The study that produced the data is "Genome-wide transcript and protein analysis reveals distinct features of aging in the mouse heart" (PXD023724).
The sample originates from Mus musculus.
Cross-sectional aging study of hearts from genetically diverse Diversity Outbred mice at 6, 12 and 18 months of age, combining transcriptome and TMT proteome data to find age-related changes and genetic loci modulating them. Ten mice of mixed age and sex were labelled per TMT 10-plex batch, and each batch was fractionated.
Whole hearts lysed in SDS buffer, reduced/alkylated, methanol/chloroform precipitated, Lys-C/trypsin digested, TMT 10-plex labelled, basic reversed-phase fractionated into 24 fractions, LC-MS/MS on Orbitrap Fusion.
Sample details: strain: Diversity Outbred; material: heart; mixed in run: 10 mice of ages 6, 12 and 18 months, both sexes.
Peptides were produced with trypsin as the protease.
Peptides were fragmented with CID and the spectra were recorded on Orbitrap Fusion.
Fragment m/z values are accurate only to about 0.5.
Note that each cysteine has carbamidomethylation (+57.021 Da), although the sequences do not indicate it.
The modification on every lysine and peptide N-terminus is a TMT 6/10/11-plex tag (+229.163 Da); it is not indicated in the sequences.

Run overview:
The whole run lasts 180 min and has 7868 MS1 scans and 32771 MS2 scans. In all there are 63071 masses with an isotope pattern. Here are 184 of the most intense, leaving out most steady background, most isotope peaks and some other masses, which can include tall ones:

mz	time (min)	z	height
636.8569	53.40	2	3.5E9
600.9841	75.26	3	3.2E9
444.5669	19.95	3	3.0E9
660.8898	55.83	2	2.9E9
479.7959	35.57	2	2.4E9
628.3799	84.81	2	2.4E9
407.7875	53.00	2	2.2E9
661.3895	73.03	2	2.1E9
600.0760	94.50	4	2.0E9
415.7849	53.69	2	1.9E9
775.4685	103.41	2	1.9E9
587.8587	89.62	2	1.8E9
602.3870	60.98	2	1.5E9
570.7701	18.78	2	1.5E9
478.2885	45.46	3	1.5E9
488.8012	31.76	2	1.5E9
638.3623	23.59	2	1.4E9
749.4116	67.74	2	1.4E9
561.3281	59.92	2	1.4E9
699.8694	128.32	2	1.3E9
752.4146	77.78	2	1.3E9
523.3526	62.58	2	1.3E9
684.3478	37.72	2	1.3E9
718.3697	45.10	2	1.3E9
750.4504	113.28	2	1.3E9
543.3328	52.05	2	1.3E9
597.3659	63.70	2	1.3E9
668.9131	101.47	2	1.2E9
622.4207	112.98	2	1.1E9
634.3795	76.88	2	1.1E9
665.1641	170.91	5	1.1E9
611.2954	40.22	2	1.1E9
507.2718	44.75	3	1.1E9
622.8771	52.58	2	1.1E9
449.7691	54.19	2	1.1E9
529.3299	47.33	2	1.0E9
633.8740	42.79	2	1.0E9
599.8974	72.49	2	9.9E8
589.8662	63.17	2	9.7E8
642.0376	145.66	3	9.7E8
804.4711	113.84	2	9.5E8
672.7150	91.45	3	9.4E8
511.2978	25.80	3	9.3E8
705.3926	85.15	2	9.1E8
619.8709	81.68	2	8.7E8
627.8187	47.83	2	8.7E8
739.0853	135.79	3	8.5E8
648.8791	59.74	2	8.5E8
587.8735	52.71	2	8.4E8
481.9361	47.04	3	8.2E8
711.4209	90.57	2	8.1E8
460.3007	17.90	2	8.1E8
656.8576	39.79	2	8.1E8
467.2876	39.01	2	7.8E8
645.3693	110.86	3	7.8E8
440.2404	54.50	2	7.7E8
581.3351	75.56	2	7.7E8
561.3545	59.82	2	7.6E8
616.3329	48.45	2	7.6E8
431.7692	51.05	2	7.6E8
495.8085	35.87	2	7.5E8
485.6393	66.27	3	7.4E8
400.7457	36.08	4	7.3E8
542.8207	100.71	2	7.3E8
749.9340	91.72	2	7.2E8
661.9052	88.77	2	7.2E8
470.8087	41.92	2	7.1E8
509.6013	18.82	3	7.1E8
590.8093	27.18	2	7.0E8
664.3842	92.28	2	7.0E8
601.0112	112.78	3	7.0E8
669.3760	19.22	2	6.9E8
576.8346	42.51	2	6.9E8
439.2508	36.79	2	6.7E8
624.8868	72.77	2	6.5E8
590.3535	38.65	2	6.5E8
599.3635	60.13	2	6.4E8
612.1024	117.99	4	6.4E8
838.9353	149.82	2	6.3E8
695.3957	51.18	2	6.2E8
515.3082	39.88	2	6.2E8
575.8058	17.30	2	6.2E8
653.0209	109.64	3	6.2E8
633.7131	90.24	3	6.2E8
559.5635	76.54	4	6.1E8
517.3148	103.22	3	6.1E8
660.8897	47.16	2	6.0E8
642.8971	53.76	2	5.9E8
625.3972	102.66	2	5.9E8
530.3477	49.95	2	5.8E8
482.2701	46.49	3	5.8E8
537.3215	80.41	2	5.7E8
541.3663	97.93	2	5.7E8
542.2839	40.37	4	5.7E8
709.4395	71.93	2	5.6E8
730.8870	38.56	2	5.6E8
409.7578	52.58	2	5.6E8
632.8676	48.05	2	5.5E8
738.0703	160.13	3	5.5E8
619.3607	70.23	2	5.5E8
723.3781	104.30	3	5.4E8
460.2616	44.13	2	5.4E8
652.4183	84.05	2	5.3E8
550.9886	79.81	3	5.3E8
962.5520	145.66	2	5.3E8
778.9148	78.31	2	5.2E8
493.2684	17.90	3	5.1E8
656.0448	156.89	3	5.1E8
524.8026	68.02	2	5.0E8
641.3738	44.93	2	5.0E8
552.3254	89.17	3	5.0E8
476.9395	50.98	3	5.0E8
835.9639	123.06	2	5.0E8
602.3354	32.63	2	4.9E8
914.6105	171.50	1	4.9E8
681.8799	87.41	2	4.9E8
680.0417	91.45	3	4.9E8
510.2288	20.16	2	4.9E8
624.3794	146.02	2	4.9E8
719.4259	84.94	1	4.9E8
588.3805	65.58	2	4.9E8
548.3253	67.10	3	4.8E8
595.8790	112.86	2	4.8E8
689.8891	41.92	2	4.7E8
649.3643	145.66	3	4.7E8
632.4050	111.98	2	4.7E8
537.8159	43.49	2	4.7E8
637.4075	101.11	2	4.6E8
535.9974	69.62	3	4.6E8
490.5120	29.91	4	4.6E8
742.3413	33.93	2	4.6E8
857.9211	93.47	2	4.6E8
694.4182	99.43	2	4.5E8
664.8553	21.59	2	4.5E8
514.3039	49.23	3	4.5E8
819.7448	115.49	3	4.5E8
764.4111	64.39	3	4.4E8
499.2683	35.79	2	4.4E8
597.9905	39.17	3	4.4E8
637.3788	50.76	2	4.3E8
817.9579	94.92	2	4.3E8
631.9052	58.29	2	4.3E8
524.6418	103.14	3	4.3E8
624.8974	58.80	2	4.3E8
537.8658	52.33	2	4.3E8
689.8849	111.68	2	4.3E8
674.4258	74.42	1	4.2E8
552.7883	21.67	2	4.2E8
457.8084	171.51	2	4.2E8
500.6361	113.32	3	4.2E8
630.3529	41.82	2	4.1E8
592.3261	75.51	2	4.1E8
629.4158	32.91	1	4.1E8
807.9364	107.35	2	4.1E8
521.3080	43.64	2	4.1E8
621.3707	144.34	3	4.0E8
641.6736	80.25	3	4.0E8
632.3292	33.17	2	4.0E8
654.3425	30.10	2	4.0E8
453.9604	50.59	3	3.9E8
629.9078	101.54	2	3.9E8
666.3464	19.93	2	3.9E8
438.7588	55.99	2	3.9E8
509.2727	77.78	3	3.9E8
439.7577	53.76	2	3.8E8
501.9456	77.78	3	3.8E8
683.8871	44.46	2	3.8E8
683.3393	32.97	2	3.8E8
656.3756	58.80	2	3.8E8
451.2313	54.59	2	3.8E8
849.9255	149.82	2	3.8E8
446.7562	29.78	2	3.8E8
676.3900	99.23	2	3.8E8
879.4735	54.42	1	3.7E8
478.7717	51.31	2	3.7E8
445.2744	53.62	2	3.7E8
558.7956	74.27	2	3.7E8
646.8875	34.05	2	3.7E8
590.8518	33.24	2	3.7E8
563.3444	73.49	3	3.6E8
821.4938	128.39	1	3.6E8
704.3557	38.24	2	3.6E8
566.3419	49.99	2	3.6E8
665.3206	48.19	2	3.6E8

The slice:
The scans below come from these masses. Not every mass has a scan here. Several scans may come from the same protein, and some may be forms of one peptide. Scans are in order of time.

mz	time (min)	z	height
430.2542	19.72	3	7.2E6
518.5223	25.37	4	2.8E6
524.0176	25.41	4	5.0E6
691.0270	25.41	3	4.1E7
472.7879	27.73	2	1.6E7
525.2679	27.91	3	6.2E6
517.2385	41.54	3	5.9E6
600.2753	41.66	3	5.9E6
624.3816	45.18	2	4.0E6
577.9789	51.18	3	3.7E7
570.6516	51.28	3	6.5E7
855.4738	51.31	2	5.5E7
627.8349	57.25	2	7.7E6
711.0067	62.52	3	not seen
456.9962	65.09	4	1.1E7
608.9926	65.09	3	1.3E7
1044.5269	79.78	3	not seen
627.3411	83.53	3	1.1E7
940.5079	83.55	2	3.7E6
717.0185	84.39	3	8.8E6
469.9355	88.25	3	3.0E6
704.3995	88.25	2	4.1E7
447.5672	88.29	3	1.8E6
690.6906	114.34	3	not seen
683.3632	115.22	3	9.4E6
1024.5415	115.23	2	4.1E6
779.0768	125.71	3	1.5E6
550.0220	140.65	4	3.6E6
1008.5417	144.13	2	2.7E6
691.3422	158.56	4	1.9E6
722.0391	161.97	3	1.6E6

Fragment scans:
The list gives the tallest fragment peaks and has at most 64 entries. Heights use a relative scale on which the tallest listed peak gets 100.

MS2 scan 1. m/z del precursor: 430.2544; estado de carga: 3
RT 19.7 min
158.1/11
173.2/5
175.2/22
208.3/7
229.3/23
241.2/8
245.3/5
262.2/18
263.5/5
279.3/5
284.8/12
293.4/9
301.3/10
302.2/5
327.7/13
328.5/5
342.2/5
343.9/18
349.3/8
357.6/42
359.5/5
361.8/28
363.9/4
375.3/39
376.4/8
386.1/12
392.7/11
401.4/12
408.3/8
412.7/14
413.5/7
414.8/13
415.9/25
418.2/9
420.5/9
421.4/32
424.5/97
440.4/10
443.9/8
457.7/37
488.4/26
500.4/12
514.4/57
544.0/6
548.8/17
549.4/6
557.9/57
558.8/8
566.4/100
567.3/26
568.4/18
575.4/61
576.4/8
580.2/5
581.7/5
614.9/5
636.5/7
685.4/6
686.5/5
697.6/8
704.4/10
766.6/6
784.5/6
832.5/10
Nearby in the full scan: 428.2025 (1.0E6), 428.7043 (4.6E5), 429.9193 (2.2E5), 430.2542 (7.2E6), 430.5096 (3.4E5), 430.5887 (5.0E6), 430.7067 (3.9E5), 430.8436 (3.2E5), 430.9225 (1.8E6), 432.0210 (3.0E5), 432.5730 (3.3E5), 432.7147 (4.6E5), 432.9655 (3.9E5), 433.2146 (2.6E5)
Match: ARQESLLSR 0.99
Interpreted peaks: 175.2 y1; 262.2 y2; 375.3 y3; 488.4 y4; 575.4 y5; 704.4 y6; 832.5 y7; 301.3 b1; 229.3 b2²⁺; 293.4 b3²⁺; 357.6 b4²⁺; 401.4 b5²⁺; 457.7 b6²⁺; 514.4 b7²⁺; 557.9 b8²⁺; 279.3 y5-H2O²⁺; 343.9 y6-H2O²⁺; 440.4 b2-NH3; 784.5 b5-NH3; 424.5 p-H2O³⁺; 376.4 y3 iso1; 576.4 y5 iso1

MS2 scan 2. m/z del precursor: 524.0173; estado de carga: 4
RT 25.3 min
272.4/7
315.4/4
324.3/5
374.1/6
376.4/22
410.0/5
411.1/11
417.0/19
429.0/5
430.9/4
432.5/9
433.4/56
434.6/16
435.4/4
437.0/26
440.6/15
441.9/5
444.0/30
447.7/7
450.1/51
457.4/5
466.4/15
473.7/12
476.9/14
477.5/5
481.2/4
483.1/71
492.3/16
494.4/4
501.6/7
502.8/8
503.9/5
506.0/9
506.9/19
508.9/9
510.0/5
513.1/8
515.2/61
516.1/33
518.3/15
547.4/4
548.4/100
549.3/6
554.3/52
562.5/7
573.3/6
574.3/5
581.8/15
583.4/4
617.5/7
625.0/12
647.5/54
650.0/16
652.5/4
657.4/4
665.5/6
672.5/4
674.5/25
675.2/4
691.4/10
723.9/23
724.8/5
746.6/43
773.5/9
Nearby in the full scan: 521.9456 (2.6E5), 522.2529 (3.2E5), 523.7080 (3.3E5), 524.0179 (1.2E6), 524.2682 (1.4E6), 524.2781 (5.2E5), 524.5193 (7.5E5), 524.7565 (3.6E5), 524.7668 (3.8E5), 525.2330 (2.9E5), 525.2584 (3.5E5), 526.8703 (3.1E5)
Match: unassigned

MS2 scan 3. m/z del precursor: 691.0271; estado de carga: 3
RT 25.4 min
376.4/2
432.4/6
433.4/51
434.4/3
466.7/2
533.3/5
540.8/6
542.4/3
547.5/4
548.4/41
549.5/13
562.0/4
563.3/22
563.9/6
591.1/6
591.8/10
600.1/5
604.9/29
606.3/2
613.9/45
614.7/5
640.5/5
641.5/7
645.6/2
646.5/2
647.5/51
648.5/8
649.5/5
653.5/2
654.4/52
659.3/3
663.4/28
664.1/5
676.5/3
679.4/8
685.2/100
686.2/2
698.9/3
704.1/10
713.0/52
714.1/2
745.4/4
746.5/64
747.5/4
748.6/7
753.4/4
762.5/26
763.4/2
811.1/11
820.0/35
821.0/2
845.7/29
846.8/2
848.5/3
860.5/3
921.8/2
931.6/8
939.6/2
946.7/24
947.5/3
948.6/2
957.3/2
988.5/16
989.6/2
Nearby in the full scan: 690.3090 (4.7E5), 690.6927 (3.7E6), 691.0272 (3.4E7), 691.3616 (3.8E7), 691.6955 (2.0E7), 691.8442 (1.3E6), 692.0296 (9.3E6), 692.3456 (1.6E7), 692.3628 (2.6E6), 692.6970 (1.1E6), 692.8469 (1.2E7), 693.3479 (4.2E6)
Match: CQGGNNAGHTVVVDGK 0.99
Interpreted peaks: 376.4 y1; 433.4 y2; 548.4 y3; 647.5 y4; 746.5 y5; 845.7 y6; 946.7 y7; 860.5 b6; 931.6 b7; 988.5 b8; 563.3 b9²⁺; 613.9 b10²⁺; 713.0 b12²⁺; 762.5 b13²⁺; 820.0 b14²⁺; 848.5 b15²⁺; 604.9 b10-H2O²⁺; 704.1 b12-H2O²⁺; 811.1 b14-H2O²⁺; 654.4 b11-H2O²⁺ or y11-H2O²⁺; 663.4 b11²⁺ or y11²⁺; 685.2 p-H2O³⁺; 434.4 y2 iso1; 549.5 y3 iso1; 648.5 y4 iso1; 747.5 y5 iso1; 846.8 y6 iso1; 989.6 b8 iso1

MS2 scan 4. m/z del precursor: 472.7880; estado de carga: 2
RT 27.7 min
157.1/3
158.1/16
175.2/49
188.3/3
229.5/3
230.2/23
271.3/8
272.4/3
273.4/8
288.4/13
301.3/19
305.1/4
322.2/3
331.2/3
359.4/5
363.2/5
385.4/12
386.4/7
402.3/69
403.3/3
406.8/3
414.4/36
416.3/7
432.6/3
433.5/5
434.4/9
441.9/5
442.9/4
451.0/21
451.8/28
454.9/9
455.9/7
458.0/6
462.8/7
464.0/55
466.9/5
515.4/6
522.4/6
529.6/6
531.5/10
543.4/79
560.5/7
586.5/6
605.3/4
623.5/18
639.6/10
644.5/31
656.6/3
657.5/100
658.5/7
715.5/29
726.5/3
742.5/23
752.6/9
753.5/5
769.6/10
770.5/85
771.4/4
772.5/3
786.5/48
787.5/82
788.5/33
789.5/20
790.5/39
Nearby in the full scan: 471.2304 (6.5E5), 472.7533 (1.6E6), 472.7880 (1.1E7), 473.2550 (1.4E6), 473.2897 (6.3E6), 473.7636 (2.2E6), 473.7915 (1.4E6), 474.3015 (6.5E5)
Match: AVADAIR 0.25
Interpreted peaks: 175.2 y1; 288.4 y2; 359.4 y3; 644.5 y6; 301.3 b1; 586.5 b4; 657.5 b5; 770.5 b6; 158.1 y1-NH3; 271.3 y2-NH3; 752.6 b6-H2O; 742.5 a6; 273.4 a1 or y5²⁺; 464.0 p-H2O²⁺; 658.5 b5 iso1; 753.5 b6-H2O iso1; 771.4 b6 iso1

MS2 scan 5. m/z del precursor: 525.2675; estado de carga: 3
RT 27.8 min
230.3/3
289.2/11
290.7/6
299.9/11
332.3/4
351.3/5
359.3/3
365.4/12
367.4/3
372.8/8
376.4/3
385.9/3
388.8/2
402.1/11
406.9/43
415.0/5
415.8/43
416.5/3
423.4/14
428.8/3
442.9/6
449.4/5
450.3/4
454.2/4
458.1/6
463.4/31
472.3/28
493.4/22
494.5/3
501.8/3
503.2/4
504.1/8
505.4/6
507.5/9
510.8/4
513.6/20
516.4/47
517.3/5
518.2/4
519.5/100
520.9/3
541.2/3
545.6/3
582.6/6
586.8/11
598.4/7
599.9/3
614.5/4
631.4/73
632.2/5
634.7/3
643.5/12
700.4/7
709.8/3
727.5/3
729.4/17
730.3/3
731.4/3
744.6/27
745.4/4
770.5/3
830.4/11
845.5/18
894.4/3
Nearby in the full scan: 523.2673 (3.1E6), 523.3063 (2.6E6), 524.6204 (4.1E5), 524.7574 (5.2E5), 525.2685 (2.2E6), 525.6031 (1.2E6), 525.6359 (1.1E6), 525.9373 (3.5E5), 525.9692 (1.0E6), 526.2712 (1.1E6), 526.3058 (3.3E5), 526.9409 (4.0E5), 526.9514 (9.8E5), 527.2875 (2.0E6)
Match: HSSGMTLDNINR 0.99
Interpreted peaks: 289.2 y2; 516.4 y4; 631.4 y5; 744.6 y6; 372.8 y6²⁺; 845.5 y7; 423.4 y7²⁺; 367.4 b1; 598.4 b4; 299.9 b4²⁺; 729.4 b5; 365.4 b5²⁺; 830.4 b6; 415.8 b6²⁺; 472.3 b7²⁺; 586.8 b9²⁺; 643.5 b10²⁺; 700.4 b11²⁺; 406.9 b6-H2O²⁺; 463.4 b7-H2O²⁺; 519.5 p-H2O³⁺; 632.2 y5 iso1; 730.3 b5 iso1; 745.4 y6 iso1

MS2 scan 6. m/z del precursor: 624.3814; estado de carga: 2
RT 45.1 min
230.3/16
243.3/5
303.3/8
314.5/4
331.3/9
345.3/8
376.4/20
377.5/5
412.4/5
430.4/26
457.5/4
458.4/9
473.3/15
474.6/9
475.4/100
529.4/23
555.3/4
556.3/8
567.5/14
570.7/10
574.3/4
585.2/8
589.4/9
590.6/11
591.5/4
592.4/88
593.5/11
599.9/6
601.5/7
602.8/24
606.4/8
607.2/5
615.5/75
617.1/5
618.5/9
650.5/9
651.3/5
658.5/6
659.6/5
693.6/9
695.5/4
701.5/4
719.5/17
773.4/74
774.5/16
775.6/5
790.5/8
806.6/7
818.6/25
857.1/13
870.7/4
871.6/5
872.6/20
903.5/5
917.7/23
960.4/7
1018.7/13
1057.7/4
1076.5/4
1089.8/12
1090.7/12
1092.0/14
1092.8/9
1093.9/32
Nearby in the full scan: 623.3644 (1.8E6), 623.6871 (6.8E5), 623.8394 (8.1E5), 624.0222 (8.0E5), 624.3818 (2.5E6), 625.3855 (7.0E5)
Match: TVVEDVK 0.99
Interpreted peaks: 376.4 y1; 475.4 y2; 719.5 y4; 818.6 y5; 917.7 y6; 331.3 b1; 430.4 b2; 529.4 b3; 658.5 b4; 773.4 b5; 872.6 b6; 457.5 y2-H2O; 458.4 y2-NH3; 701.5 y4-H2O; 412.4 b2-H2O; 303.3 a1; 615.5 p-H2O²⁺; 377.5 y1 iso1; 774.5 b5 iso1

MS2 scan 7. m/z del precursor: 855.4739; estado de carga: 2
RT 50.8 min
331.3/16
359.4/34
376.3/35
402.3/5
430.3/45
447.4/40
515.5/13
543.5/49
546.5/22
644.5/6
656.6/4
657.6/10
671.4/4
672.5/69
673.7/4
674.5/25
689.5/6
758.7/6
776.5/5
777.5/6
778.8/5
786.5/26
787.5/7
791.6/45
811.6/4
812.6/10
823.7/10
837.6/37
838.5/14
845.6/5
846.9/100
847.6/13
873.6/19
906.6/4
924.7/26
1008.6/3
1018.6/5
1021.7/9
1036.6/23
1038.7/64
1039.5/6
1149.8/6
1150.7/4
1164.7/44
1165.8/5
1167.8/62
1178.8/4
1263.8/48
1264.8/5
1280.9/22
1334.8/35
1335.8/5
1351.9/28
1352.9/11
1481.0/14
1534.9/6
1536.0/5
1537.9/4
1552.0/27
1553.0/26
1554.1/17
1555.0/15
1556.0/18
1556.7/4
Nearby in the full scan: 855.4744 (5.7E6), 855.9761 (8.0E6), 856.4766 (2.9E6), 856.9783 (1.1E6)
Match: EAIENSYQVAK 0.99
Interpreted peaks: 376.3 y1; 447.4 y2; 546.5 y3; 674.5 y4; 837.6 y5; 924.7 y6; 1038.7 y7; 1167.8 y8; 1280.9 y9; 1351.9 y10; 359.4 b1; 430.3 b2; 543.5 b3; 672.5 b4; 786.5 b5; 873.6 b6; 1036.6 b7; 1164.7 b8; 1263.8 b9; 1334.8 b10; 656.6 y4-H2O; 657.6 y4-NH3; 906.6 y6-H2O; 1021.7 y7-NH3; 1149.8 y8-H2O; 1018.6 b7-H2O; 331.3 a1; 402.3 a2; 515.5 a3; 644.5 a4; 845.6 a6; 1008.6 a7; 846.9 p-H2O²⁺; 673.7 b4 iso1; 787.5 b5 iso1; 838.5 y5 iso1; 1165.8 b8 iso1; 1264.8 b9 iso1; 1335.8 b10 iso1; 1352.9 y10 iso1

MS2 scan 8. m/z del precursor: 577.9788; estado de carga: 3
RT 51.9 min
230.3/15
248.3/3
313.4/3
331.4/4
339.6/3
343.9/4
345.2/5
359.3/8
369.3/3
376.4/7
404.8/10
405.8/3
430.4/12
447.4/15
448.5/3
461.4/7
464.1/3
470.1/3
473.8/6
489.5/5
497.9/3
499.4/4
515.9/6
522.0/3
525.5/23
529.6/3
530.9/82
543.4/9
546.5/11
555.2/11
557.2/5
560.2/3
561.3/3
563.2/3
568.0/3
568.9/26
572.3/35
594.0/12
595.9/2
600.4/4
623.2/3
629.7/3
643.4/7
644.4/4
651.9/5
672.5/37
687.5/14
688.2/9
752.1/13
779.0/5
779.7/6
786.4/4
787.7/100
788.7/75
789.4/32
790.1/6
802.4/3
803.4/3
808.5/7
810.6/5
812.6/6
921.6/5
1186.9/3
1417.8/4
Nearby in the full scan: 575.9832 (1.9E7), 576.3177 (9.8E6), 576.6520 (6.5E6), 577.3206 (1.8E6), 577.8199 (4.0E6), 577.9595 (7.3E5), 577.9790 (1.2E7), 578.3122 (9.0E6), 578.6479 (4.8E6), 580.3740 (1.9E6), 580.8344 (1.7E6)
Match: unassigned

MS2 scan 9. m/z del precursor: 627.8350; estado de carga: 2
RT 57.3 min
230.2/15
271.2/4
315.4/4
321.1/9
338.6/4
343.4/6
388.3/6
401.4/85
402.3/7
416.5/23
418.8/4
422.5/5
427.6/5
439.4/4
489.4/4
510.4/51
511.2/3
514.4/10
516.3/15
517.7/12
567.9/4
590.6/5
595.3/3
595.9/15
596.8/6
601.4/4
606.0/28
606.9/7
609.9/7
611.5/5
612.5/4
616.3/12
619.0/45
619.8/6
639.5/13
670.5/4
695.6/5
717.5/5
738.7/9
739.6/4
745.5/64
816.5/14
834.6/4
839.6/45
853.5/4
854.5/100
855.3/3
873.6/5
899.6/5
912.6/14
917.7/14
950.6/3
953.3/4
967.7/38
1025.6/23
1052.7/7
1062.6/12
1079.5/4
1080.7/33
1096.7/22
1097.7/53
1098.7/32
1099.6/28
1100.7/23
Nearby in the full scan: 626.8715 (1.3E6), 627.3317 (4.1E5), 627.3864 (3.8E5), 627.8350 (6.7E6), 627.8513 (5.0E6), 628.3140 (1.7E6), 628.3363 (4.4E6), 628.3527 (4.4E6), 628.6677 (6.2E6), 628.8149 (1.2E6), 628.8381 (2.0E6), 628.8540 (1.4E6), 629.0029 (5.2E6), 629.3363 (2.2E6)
Match: WTVEATYR 0.99
Interpreted peaks: 439.4 y3; 510.4 y4; 639.5 y5; 738.7 y6; 839.6 y7; 416.5 b1; 517.7 b2; 616.3 b3; 745.5 b4; 816.5 b5; 917.7 b6; 1080.7 b7; 422.5 y3-NH3; 899.6 b6-H2O; 1062.6 b7-H2O; 388.3 a1; 489.4 a2; 1052.7 a7; 619.0 p-H2O²⁺; 511.2 y4 iso1; 739.6 y6 iso1

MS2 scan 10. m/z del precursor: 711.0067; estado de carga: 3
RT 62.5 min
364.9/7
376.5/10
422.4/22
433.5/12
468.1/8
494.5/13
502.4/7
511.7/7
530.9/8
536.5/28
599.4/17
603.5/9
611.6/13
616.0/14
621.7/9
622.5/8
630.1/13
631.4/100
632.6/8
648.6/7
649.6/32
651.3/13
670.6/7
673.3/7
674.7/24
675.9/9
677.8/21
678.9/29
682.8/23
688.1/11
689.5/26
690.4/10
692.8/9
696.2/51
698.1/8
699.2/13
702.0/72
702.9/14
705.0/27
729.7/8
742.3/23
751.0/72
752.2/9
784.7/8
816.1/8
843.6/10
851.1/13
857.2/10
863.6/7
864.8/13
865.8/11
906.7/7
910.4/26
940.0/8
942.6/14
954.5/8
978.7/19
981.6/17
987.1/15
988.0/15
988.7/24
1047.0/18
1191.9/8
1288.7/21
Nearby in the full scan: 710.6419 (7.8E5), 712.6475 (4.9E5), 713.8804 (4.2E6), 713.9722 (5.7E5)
Match: TYHPN(+0.98)CFACTICK 0.98
Interpreted peaks: 376.5 y1; 536.5 y2; 649.6 y3; 981.6 y6; 1288.7 y8; 702.0 y9²⁺; 751.0 y10²⁺; 631.4 b3; 364.9 b4²⁺; 843.6 b5; 422.4 b5²⁺; 502.4 b6²⁺; 611.6 b8²⁺; 603.5 a3; 632.6 b3 iso1

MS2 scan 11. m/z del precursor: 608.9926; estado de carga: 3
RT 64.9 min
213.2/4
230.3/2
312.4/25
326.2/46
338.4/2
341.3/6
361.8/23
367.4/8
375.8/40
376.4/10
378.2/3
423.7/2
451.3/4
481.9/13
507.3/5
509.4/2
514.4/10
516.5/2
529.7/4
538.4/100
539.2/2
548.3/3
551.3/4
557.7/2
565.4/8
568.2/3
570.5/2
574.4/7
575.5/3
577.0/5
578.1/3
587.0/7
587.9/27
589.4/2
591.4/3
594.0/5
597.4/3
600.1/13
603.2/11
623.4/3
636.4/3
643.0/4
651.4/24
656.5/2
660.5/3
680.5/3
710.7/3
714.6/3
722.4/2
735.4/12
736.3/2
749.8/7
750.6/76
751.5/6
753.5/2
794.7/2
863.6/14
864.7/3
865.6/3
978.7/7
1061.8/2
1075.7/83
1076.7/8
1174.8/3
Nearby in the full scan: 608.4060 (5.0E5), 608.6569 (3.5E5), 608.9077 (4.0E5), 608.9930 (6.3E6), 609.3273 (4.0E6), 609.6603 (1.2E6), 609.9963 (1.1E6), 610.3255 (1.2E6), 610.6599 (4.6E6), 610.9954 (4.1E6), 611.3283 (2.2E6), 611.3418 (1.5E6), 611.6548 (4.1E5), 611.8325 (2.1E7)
Match: HFHVPDQGINIYR 0.99
Interpreted peaks: 338.4 y2; 451.3 y3; 565.4 y4; 735.4 y6; 863.6 y7; 978.7 y8; 1075.7 y9; 538.4 y9²⁺; 1174.8 y10; 587.9 y10²⁺; 656.5 y11²⁺; 367.4 b1; 514.4 b2; 651.4 b3; 326.2 b3²⁺; 750.6 b4; 375.8 b4²⁺; 481.9 b6²⁺; 574.4 b8²⁺; 660.5 y5-H2O; 623.4 a3; 603.2 p-H2O³⁺; 736.3 y6 iso1; 751.5 b4 iso1; 864.7 y7 iso1; 1076.7 y9 iso1

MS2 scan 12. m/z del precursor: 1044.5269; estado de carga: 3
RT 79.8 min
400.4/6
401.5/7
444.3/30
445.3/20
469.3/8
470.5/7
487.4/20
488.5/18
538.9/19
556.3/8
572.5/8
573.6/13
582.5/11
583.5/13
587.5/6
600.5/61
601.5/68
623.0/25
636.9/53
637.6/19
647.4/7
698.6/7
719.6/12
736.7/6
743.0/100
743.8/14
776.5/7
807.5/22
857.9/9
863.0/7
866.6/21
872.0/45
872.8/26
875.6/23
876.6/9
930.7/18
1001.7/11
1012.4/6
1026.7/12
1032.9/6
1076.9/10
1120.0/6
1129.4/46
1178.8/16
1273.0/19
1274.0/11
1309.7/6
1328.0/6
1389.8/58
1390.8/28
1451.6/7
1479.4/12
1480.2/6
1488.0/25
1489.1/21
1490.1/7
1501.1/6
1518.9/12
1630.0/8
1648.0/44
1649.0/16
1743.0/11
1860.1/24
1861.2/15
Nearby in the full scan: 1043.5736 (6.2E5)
Match: PTQYKPVPDEEPNSTDVEETLER 0.99
Interpreted peaks: 647.4 y5; 776.5 y6; 875.6 y7; 1389.8 y12; 1518.9 y13; 1648.0 y14; 1860.1 y16; 930.7 y16²⁺; 719.6 b4; 1076.9 b5; 538.9 b5²⁺; 587.5 b6²⁺; 1273.0 b7; 636.9 b7²⁺; 743.0 b9²⁺; 807.5 b10²⁺; 1743.0 b11; 872.0 b11²⁺; 1129.4 b16²⁺; 1479.4 b22²⁺; 863.0 b11-H2O²⁺; 1012.4 b14-H2O²⁺; 1178.8 y10 or b17²⁺; 876.6 y7 iso1; 1274.0 b7 iso1; 1390.8 y12 iso1; 1649.0 y14 iso1; 1861.2 y16 iso1

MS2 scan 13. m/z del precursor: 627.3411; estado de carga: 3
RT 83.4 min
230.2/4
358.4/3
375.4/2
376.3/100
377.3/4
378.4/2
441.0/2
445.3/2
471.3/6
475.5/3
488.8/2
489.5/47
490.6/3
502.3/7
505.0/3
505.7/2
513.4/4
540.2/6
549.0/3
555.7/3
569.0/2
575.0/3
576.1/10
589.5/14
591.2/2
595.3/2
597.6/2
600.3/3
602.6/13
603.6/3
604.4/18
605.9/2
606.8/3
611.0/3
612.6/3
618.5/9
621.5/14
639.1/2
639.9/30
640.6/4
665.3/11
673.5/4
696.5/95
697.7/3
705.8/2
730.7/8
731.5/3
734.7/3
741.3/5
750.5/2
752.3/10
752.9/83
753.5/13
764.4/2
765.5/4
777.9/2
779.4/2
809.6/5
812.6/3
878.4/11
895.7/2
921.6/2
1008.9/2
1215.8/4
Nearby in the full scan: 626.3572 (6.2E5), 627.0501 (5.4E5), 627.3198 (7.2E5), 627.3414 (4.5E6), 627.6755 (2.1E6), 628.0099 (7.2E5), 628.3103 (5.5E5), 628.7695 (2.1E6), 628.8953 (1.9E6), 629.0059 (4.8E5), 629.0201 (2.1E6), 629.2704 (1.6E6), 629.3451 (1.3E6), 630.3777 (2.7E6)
Match: NYGADEEAAGALLK 0.99
Interpreted peaks: 376.3 y1; 489.5 y2; 602.6 y3; 673.5 y4; 730.7 y5; 750.5 b5; 505.0 b7²⁺; 576.1 b9²⁺; 604.4 b10²⁺; 639.9 b11²⁺; 696.5 b12²⁺; 752.9 b13²⁺; 358.4 y1-H2O; 618.5 b4-NH3; 621.5 p-H2O³⁺; 377.3 y1 iso1; 490.6 y2 iso1; 603.6 y3 iso1; 731.5 y5 iso1

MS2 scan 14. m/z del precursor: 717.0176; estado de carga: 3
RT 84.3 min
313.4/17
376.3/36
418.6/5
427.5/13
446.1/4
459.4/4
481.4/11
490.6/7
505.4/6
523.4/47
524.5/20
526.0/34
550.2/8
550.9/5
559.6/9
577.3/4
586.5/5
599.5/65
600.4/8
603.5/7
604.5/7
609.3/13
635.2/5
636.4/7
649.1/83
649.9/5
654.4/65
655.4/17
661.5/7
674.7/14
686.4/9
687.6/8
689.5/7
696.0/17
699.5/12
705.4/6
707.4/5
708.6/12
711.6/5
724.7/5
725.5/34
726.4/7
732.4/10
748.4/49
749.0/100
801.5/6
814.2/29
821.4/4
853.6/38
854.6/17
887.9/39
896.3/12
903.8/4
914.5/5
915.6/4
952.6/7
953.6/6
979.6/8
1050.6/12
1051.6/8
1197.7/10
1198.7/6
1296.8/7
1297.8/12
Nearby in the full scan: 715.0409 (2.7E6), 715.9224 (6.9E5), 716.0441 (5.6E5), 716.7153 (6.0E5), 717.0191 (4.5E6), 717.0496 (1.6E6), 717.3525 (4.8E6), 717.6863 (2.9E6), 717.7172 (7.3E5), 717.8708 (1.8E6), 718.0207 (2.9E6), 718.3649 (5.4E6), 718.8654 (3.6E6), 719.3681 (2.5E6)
Match: SCTNESAAFVQAMM(+15.99)K 0.99
Interpreted peaks: 376.3 y1; 523.4 y2; 654.4 y3; 725.5 y4; 853.6 y5; 427.5 y5²⁺; 952.6 y6; 821.4 b5; 979.6 b7; 1050.6 b8; 526.0 b8²⁺; 1197.7 b9; 599.5 b9²⁺; 1296.8 b10; 649.1 b10²⁺; 748.4 b12²⁺; 814.2 b13²⁺; 887.9 b14²⁺; 505.4 y2-H2O; 636.4 y3-H2O; 707.4 y4-H2O; 459.4 b2-H2O; 481.4 b7-H2O²⁺; 524.5 y2 iso1; 655.4 y3 iso1; 726.4 y4 iso1; 854.6 y5 iso1; 953.6 y6 iso1; 1051.6 b8 iso1; 1198.7 b9 iso1

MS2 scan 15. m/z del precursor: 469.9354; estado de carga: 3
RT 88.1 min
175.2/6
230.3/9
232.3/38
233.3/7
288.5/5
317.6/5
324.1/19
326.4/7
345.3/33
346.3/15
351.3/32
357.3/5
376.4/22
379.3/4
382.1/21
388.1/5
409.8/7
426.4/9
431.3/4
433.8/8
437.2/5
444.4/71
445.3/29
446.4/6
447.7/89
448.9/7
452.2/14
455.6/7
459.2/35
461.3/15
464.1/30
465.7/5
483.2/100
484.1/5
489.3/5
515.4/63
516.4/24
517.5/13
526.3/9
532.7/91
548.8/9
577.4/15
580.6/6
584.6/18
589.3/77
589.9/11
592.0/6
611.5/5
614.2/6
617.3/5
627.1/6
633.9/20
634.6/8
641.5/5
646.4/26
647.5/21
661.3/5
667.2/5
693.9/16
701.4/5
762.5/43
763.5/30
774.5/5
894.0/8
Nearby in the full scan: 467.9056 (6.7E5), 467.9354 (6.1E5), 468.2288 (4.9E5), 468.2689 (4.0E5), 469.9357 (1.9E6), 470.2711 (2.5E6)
Match: IYAGQMAVLGR 0.99
Interpreted peaks: 175.2 y1; 232.3 y2; 345.3 y3; 444.4 y4; 515.4 y5; 646.4 y6; 324.1 y6²⁺; 774.5 y7; 452.2 y9²⁺; 577.4 b3; 762.5 b5; 382.1 b5²⁺; 447.7 b6²⁺; 483.2 b7²⁺; 532.7 b8²⁺; 589.3 b9²⁺; 426.4 y4-H2O; 464.1 p-H2O³⁺; 445.3 y4 iso1; 516.4 y5 iso1

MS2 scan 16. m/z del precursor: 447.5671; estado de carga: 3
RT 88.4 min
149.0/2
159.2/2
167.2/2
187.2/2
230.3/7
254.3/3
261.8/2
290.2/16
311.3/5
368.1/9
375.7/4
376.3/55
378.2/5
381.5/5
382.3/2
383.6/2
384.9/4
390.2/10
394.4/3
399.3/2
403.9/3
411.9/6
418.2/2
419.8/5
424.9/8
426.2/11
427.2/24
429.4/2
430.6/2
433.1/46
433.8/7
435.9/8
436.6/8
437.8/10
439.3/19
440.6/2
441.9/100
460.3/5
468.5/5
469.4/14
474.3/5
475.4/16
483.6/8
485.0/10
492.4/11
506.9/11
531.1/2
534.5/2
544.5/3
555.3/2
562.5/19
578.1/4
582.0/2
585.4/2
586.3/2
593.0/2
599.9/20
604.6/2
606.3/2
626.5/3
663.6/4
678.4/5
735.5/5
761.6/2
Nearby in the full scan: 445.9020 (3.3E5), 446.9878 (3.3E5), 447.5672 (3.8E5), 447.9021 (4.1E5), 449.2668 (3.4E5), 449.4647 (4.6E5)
Match: DNM(+15.99)EMVK 0.70 / DNMEM(+15.99)VK 0.05
Interpreted peaks, taking the likeliest candidate: 376.3 y1; 475.4 y2; 368.1 b4²⁺ or y4²⁺

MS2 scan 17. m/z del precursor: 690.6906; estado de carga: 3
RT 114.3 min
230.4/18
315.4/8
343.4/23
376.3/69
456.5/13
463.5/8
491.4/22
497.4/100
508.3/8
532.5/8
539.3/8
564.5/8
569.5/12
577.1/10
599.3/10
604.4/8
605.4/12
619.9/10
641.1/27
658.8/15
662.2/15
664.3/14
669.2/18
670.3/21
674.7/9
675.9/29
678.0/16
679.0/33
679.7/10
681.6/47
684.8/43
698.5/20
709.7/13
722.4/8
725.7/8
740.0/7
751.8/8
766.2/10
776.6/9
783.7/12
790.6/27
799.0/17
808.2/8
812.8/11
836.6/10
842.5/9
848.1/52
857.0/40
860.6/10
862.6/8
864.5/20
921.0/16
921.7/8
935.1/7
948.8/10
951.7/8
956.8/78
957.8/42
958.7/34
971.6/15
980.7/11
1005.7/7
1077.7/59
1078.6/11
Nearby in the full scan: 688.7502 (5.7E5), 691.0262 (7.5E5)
Match: unidentified

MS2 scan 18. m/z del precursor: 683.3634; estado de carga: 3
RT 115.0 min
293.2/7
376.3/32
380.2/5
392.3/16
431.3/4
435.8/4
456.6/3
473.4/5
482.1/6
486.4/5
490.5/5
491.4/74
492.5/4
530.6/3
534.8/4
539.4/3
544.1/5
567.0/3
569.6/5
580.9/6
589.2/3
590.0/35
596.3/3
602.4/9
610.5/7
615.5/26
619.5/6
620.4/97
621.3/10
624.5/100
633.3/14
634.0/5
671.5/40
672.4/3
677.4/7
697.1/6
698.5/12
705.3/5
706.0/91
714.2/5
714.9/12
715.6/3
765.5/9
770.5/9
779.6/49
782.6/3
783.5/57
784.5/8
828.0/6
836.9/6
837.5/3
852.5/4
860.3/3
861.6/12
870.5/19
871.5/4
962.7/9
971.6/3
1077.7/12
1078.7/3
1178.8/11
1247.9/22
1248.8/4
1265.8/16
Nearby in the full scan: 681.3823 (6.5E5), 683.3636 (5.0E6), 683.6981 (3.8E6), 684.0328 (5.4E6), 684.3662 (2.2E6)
Match: LLLEYTDTSYEDK 0.99
Interpreted peaks: 376.3 y1; 491.4 y2; 620.4 y3; 783.5 y4; 392.3 y4²⁺; 870.5 y5; 435.8 y5²⁺; 971.6 y6; 486.4 y6²⁺; 544.1 y7²⁺; 569.6 b3; 698.5 b4; 861.6 b5; 962.7 b6; 482.1 b6²⁺; 1077.7 b7; 539.4 b7²⁺; 1178.8 b8; 590.0 b8²⁺; 1265.8 b9; 633.3 b9²⁺; 714.9 b10²⁺; 779.6 b11²⁺; 602.4 y3-H2O; 765.5 y4-H2O; 852.5 y5-H2O; 580.9 b8-H2O²⁺; 624.5 b9-H2O²⁺; 706.0 b10-H2O²⁺; 770.5 b11-H2O²⁺; 828.0 b12-H2O²⁺; 492.5 y2 iso1; 621.3 y3 iso1; 784.5 y4 iso1; 871.5 y5 iso1; 1078.7 b7 iso1

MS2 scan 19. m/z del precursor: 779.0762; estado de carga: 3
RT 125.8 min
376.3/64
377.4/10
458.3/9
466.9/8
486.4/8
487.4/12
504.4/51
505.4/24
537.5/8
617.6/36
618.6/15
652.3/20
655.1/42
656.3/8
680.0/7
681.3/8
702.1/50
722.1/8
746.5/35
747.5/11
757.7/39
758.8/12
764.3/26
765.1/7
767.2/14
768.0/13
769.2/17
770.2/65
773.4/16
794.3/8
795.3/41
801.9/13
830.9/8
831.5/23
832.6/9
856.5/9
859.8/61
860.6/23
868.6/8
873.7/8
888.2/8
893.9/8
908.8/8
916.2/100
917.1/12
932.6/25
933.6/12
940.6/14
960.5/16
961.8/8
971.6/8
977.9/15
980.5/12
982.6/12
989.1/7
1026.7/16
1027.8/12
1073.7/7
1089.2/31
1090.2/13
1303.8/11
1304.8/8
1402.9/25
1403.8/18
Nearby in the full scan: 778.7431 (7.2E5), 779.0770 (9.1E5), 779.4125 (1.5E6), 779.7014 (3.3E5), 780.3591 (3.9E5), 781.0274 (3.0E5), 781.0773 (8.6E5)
Match: TENTGVELDDVWELQK via the M+1 peak 0.99
Interpreted peaks: 376.3 y1; 504.4 y2; 617.6 y3; 746.5 y4; 932.6 y5; 466.9 y5²⁺; 801.9 y11²⁺; 830.9 y12²⁺; 831.5 b6; 960.5 b7; 1073.7 b8; 537.5 b8²⁺; 1303.8 b10; 652.3 b10²⁺; 1402.9 b11; 702.1 b11²⁺; 795.3 b12²⁺; 859.8 b13²⁺; 916.2 b14²⁺; 486.4 y2-H2O; 487.4 y2-NH3; 377.4 y1 iso1; 618.6 y3 iso1; 747.5 y4 iso1; 832.6 b6 iso1; 933.6 y5 iso1; 1304.8 b10 iso1; 1403.8 b11 iso1

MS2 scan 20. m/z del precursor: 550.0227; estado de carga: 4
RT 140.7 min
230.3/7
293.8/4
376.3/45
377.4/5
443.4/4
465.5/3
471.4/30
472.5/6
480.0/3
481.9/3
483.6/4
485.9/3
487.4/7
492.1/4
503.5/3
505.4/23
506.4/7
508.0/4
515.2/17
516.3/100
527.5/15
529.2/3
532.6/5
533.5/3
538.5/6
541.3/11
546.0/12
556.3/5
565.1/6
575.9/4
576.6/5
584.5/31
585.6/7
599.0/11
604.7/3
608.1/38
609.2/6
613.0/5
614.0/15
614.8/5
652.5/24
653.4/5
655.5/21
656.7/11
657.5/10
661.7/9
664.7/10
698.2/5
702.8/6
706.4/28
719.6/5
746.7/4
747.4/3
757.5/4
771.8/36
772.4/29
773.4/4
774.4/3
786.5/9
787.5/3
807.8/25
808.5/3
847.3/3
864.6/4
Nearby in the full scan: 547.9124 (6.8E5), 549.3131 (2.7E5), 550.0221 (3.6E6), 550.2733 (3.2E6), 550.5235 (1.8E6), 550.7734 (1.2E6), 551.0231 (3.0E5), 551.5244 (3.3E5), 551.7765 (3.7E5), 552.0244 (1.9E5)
Match: IQLAMVCYSPDFEK plus a calcium ion in place of two protons (+37.947 Da), site not determined 0.90
Interpreted peaks: 376.3 y1; 505.4 y2; 652.5 y3; 706.4 y9²⁺; 771.8 y10²⁺; 807.8 y11²⁺; 471.4 b2; 584.5 b3; 655.5 b4; 786.5 b5; 487.4 y2-H2O; 377.4 y1 iso1; 472.5 b2 iso1; 506.4 y2 iso1; 585.6 b3 iso1; 653.4 y3 iso1; 656.7 b4 iso1

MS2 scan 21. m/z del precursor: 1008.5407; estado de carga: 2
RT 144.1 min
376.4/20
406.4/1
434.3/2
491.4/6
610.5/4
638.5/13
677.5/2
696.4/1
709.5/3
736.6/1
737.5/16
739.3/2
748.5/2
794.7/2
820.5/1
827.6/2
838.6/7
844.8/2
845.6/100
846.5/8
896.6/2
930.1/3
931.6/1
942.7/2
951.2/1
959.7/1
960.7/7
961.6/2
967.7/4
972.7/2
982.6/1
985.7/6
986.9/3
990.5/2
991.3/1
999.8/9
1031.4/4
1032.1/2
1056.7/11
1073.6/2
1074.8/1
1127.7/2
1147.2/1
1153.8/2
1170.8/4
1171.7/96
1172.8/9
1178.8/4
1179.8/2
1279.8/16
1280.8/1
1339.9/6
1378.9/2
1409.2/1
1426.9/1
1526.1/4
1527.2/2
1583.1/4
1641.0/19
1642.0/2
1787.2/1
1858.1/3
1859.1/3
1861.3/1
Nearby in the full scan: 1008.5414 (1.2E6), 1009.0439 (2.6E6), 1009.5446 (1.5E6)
Match: GFGFVTFADPASVDK 0.99
Interpreted peaks: 376.4 y1; 677.5 y4; 748.5 y5; 845.6 y6; 960.7 y7; 1178.8 y9; 1279.8 y10; 1378.9 y11; 1583.1 y13; 434.3 b2; 638.5 b4; 737.5 b5; 838.6 b6; 985.7 b7; 1056.7 b8; 1171.7 b9; 1339.9 b11; 1641.0 b14; 827.6 y6-H2O; 942.7 y7-H2O; 967.7 b7-H2O; 406.4 a2; 610.5 a4; 709.5 a5; 999.8 p-H2O²⁺; 846.5 y6 iso1; 961.6 y7 iso1; 986.9 b7 iso1; 1172.8 b9 iso1; 1179.8 y9 iso1; 1280.8 y10 iso1; 1642.0 b14 iso1

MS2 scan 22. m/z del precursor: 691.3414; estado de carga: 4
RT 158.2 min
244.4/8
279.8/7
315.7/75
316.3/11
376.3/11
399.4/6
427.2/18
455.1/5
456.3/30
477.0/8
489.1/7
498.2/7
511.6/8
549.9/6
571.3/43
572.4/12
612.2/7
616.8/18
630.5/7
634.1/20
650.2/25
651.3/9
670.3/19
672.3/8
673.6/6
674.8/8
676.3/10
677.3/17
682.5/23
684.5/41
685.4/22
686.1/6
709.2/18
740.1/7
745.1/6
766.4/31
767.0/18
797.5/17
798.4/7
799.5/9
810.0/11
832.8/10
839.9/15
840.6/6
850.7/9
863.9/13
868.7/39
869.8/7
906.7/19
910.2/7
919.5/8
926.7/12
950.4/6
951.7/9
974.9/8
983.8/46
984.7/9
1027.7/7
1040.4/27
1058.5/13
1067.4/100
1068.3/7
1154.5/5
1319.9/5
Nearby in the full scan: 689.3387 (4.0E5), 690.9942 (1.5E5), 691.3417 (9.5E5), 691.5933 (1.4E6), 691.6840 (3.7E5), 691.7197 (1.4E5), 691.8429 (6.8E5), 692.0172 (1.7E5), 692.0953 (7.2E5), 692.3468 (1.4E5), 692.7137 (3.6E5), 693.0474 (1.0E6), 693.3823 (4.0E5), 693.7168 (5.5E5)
Match: REDPTFQALEDFGTELIDSGHR 0.99
Interpreted peaks: 456.3 y4; 571.3 y5; 684.5 y6; 797.5 y7; 399.4 y7²⁺; 926.7 y8; 1027.7 y9; 1067.4 y19²⁺; 630.5 b3; 315.7 b3²⁺; 709.2 b10²⁺; 766.4 b11²⁺; 839.9 b12²⁺; 868.7 b13²⁺; 983.8 b15²⁺; 1040.4 b16²⁺; 498.2 b2-NH3; 910.2 b14-H2O²⁺; 572.4 y5 iso1; 685.4 y6 iso1; 798.4 y7 iso1

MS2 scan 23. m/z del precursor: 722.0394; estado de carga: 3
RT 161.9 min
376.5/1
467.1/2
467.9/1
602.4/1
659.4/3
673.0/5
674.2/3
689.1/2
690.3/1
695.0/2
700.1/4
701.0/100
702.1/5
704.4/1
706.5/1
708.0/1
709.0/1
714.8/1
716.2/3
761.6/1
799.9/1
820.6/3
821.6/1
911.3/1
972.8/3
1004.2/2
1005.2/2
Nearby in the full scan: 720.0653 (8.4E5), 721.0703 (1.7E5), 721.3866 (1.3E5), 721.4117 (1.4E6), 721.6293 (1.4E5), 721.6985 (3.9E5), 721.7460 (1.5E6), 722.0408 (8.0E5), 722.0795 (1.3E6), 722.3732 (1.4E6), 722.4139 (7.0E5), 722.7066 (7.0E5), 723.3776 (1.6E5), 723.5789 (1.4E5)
Match: LAM(+15.99)QEFMILPVGASSFR with a sodium ion in place of a proton (+21.982 Da); the site is not settled 0.35 / LAMQEFM(+15.99)ILPVGASSFR with a sodium ion in place of a proton (+21.982 Da); the site is not settled 0.05
Interpreted peaks, taking the likeliest candidate: 820.6 y8; 467.1 y9²⁺; 673.0 b9²⁺; 716.2 p-H2O³⁺; 821.6 y8 iso1

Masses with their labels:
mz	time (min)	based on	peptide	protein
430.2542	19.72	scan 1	ARQESLLSR	Spta1
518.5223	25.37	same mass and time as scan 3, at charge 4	CQGGNNAGHTVVVDGK	Adss1
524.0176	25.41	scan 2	unknown	-
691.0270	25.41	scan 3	CQGGNNAGHTVVVDGK	Adss1
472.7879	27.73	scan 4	AVADAIR (only a guess)	Cct4, if the peptide is right
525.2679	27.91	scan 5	HSSGMTLDNINR	Coq7
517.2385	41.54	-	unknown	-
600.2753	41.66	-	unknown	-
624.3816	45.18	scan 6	TVVEDVK	Msi2
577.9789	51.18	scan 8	unknown	-
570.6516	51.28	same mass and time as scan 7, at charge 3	EAIENSYQVAK	Cpt1b
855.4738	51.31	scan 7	EAIENSYQVAK	Cpt1b
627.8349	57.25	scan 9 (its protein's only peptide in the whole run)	WTVEATYR	F12 (rests on one peptide)
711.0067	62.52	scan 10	TYHPN(+0.98)CFACTICK	Ablim1
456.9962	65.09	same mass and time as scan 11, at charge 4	HFHVPDQGINIYR	Ablim1
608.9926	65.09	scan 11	HFHVPDQGINIYR	Ablim1
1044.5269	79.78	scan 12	PTQYKPVPDEEPNSTDVEETLER	Tmod1
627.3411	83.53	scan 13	NYGADEEAAGALLK	Spta1
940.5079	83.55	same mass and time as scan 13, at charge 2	NYGADEEAAGALLK	Spta1
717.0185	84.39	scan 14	SCTNESAAFVQAMM(+15.99)K	Cpt1b
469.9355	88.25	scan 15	IYAGQMAVLGR	Coq7
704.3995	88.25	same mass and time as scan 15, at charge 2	IYAGQMAVLGR	Coq7
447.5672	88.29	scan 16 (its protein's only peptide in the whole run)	DNM(+15.99)EMVK (uncertain)	Pla2g6, if the peptide is right (rests on one peptide)
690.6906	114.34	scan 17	unknown	-
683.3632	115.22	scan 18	LLLEYTDTSYEDK	Gstm2
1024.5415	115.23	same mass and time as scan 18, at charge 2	LLLEYTDTSYEDK	Gstm2
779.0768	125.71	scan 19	TENTGVELDDVWELQK via the M+1 peak	Spta1
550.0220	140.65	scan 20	IQLAMVCYSPDFEK + a calcium ion in place of two protons (+37.947 Da) (site open)	Gstm2
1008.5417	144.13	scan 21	GFGFVTFADPASVDK	Msi2
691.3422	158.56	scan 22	REDPTFQALEDFGTELIDSGHR	Spta1
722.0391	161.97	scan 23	LAM(+15.99)QEFMILPVGASSFR plus a sodium ion in place of a proton (+21.982 Da), site not determined (only a guess)	Eno1, if the peptide is right

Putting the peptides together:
- Scans 1, 13, 19 and 22: 4 peptides of Spectrin alpha chain, erythrocytic 1 (Spta1, P08032). These scans cover residues 764-772, 924-937, 1101-1116 and 1338-1359 of its 2415 residues.
- Scans 5 and 15: 2 peptides of NADPH-dependent 3-demethoxyubiquinone 3-hydroxylase, mitochondrial (Coq7, P97478). These scans cover residues 35-46 and 66-76 of its 217 residues.
- Scans 6 and 21: 2 peptides of RNA-binding protein Musashi homolog 2 (Msi2, Q920Q6). These scans cover residues 63-77 and 121-127 of its 346 residues.
- Scans 7 and 14: 2 peptides of Carnitine O-palmitoyltransferase 1, muscle isoform (Cpt1b, Q924X2). These scans cover residues 528-538 and 607-621 of its 772 residues.
- Scans 10 and 11: 2 peptides of Actin-binding LIM protein 1 (Ablim1, Q8K4G5). These scans cover residues 176-188 and 595-607 of its 861 residues.
- Scans 18 and 20: 2 peptides of Glutathione S-transferase Mu 2 (Gstm2, P15626). These scans cover residues 19-31 and 109-122 of its 218 residues.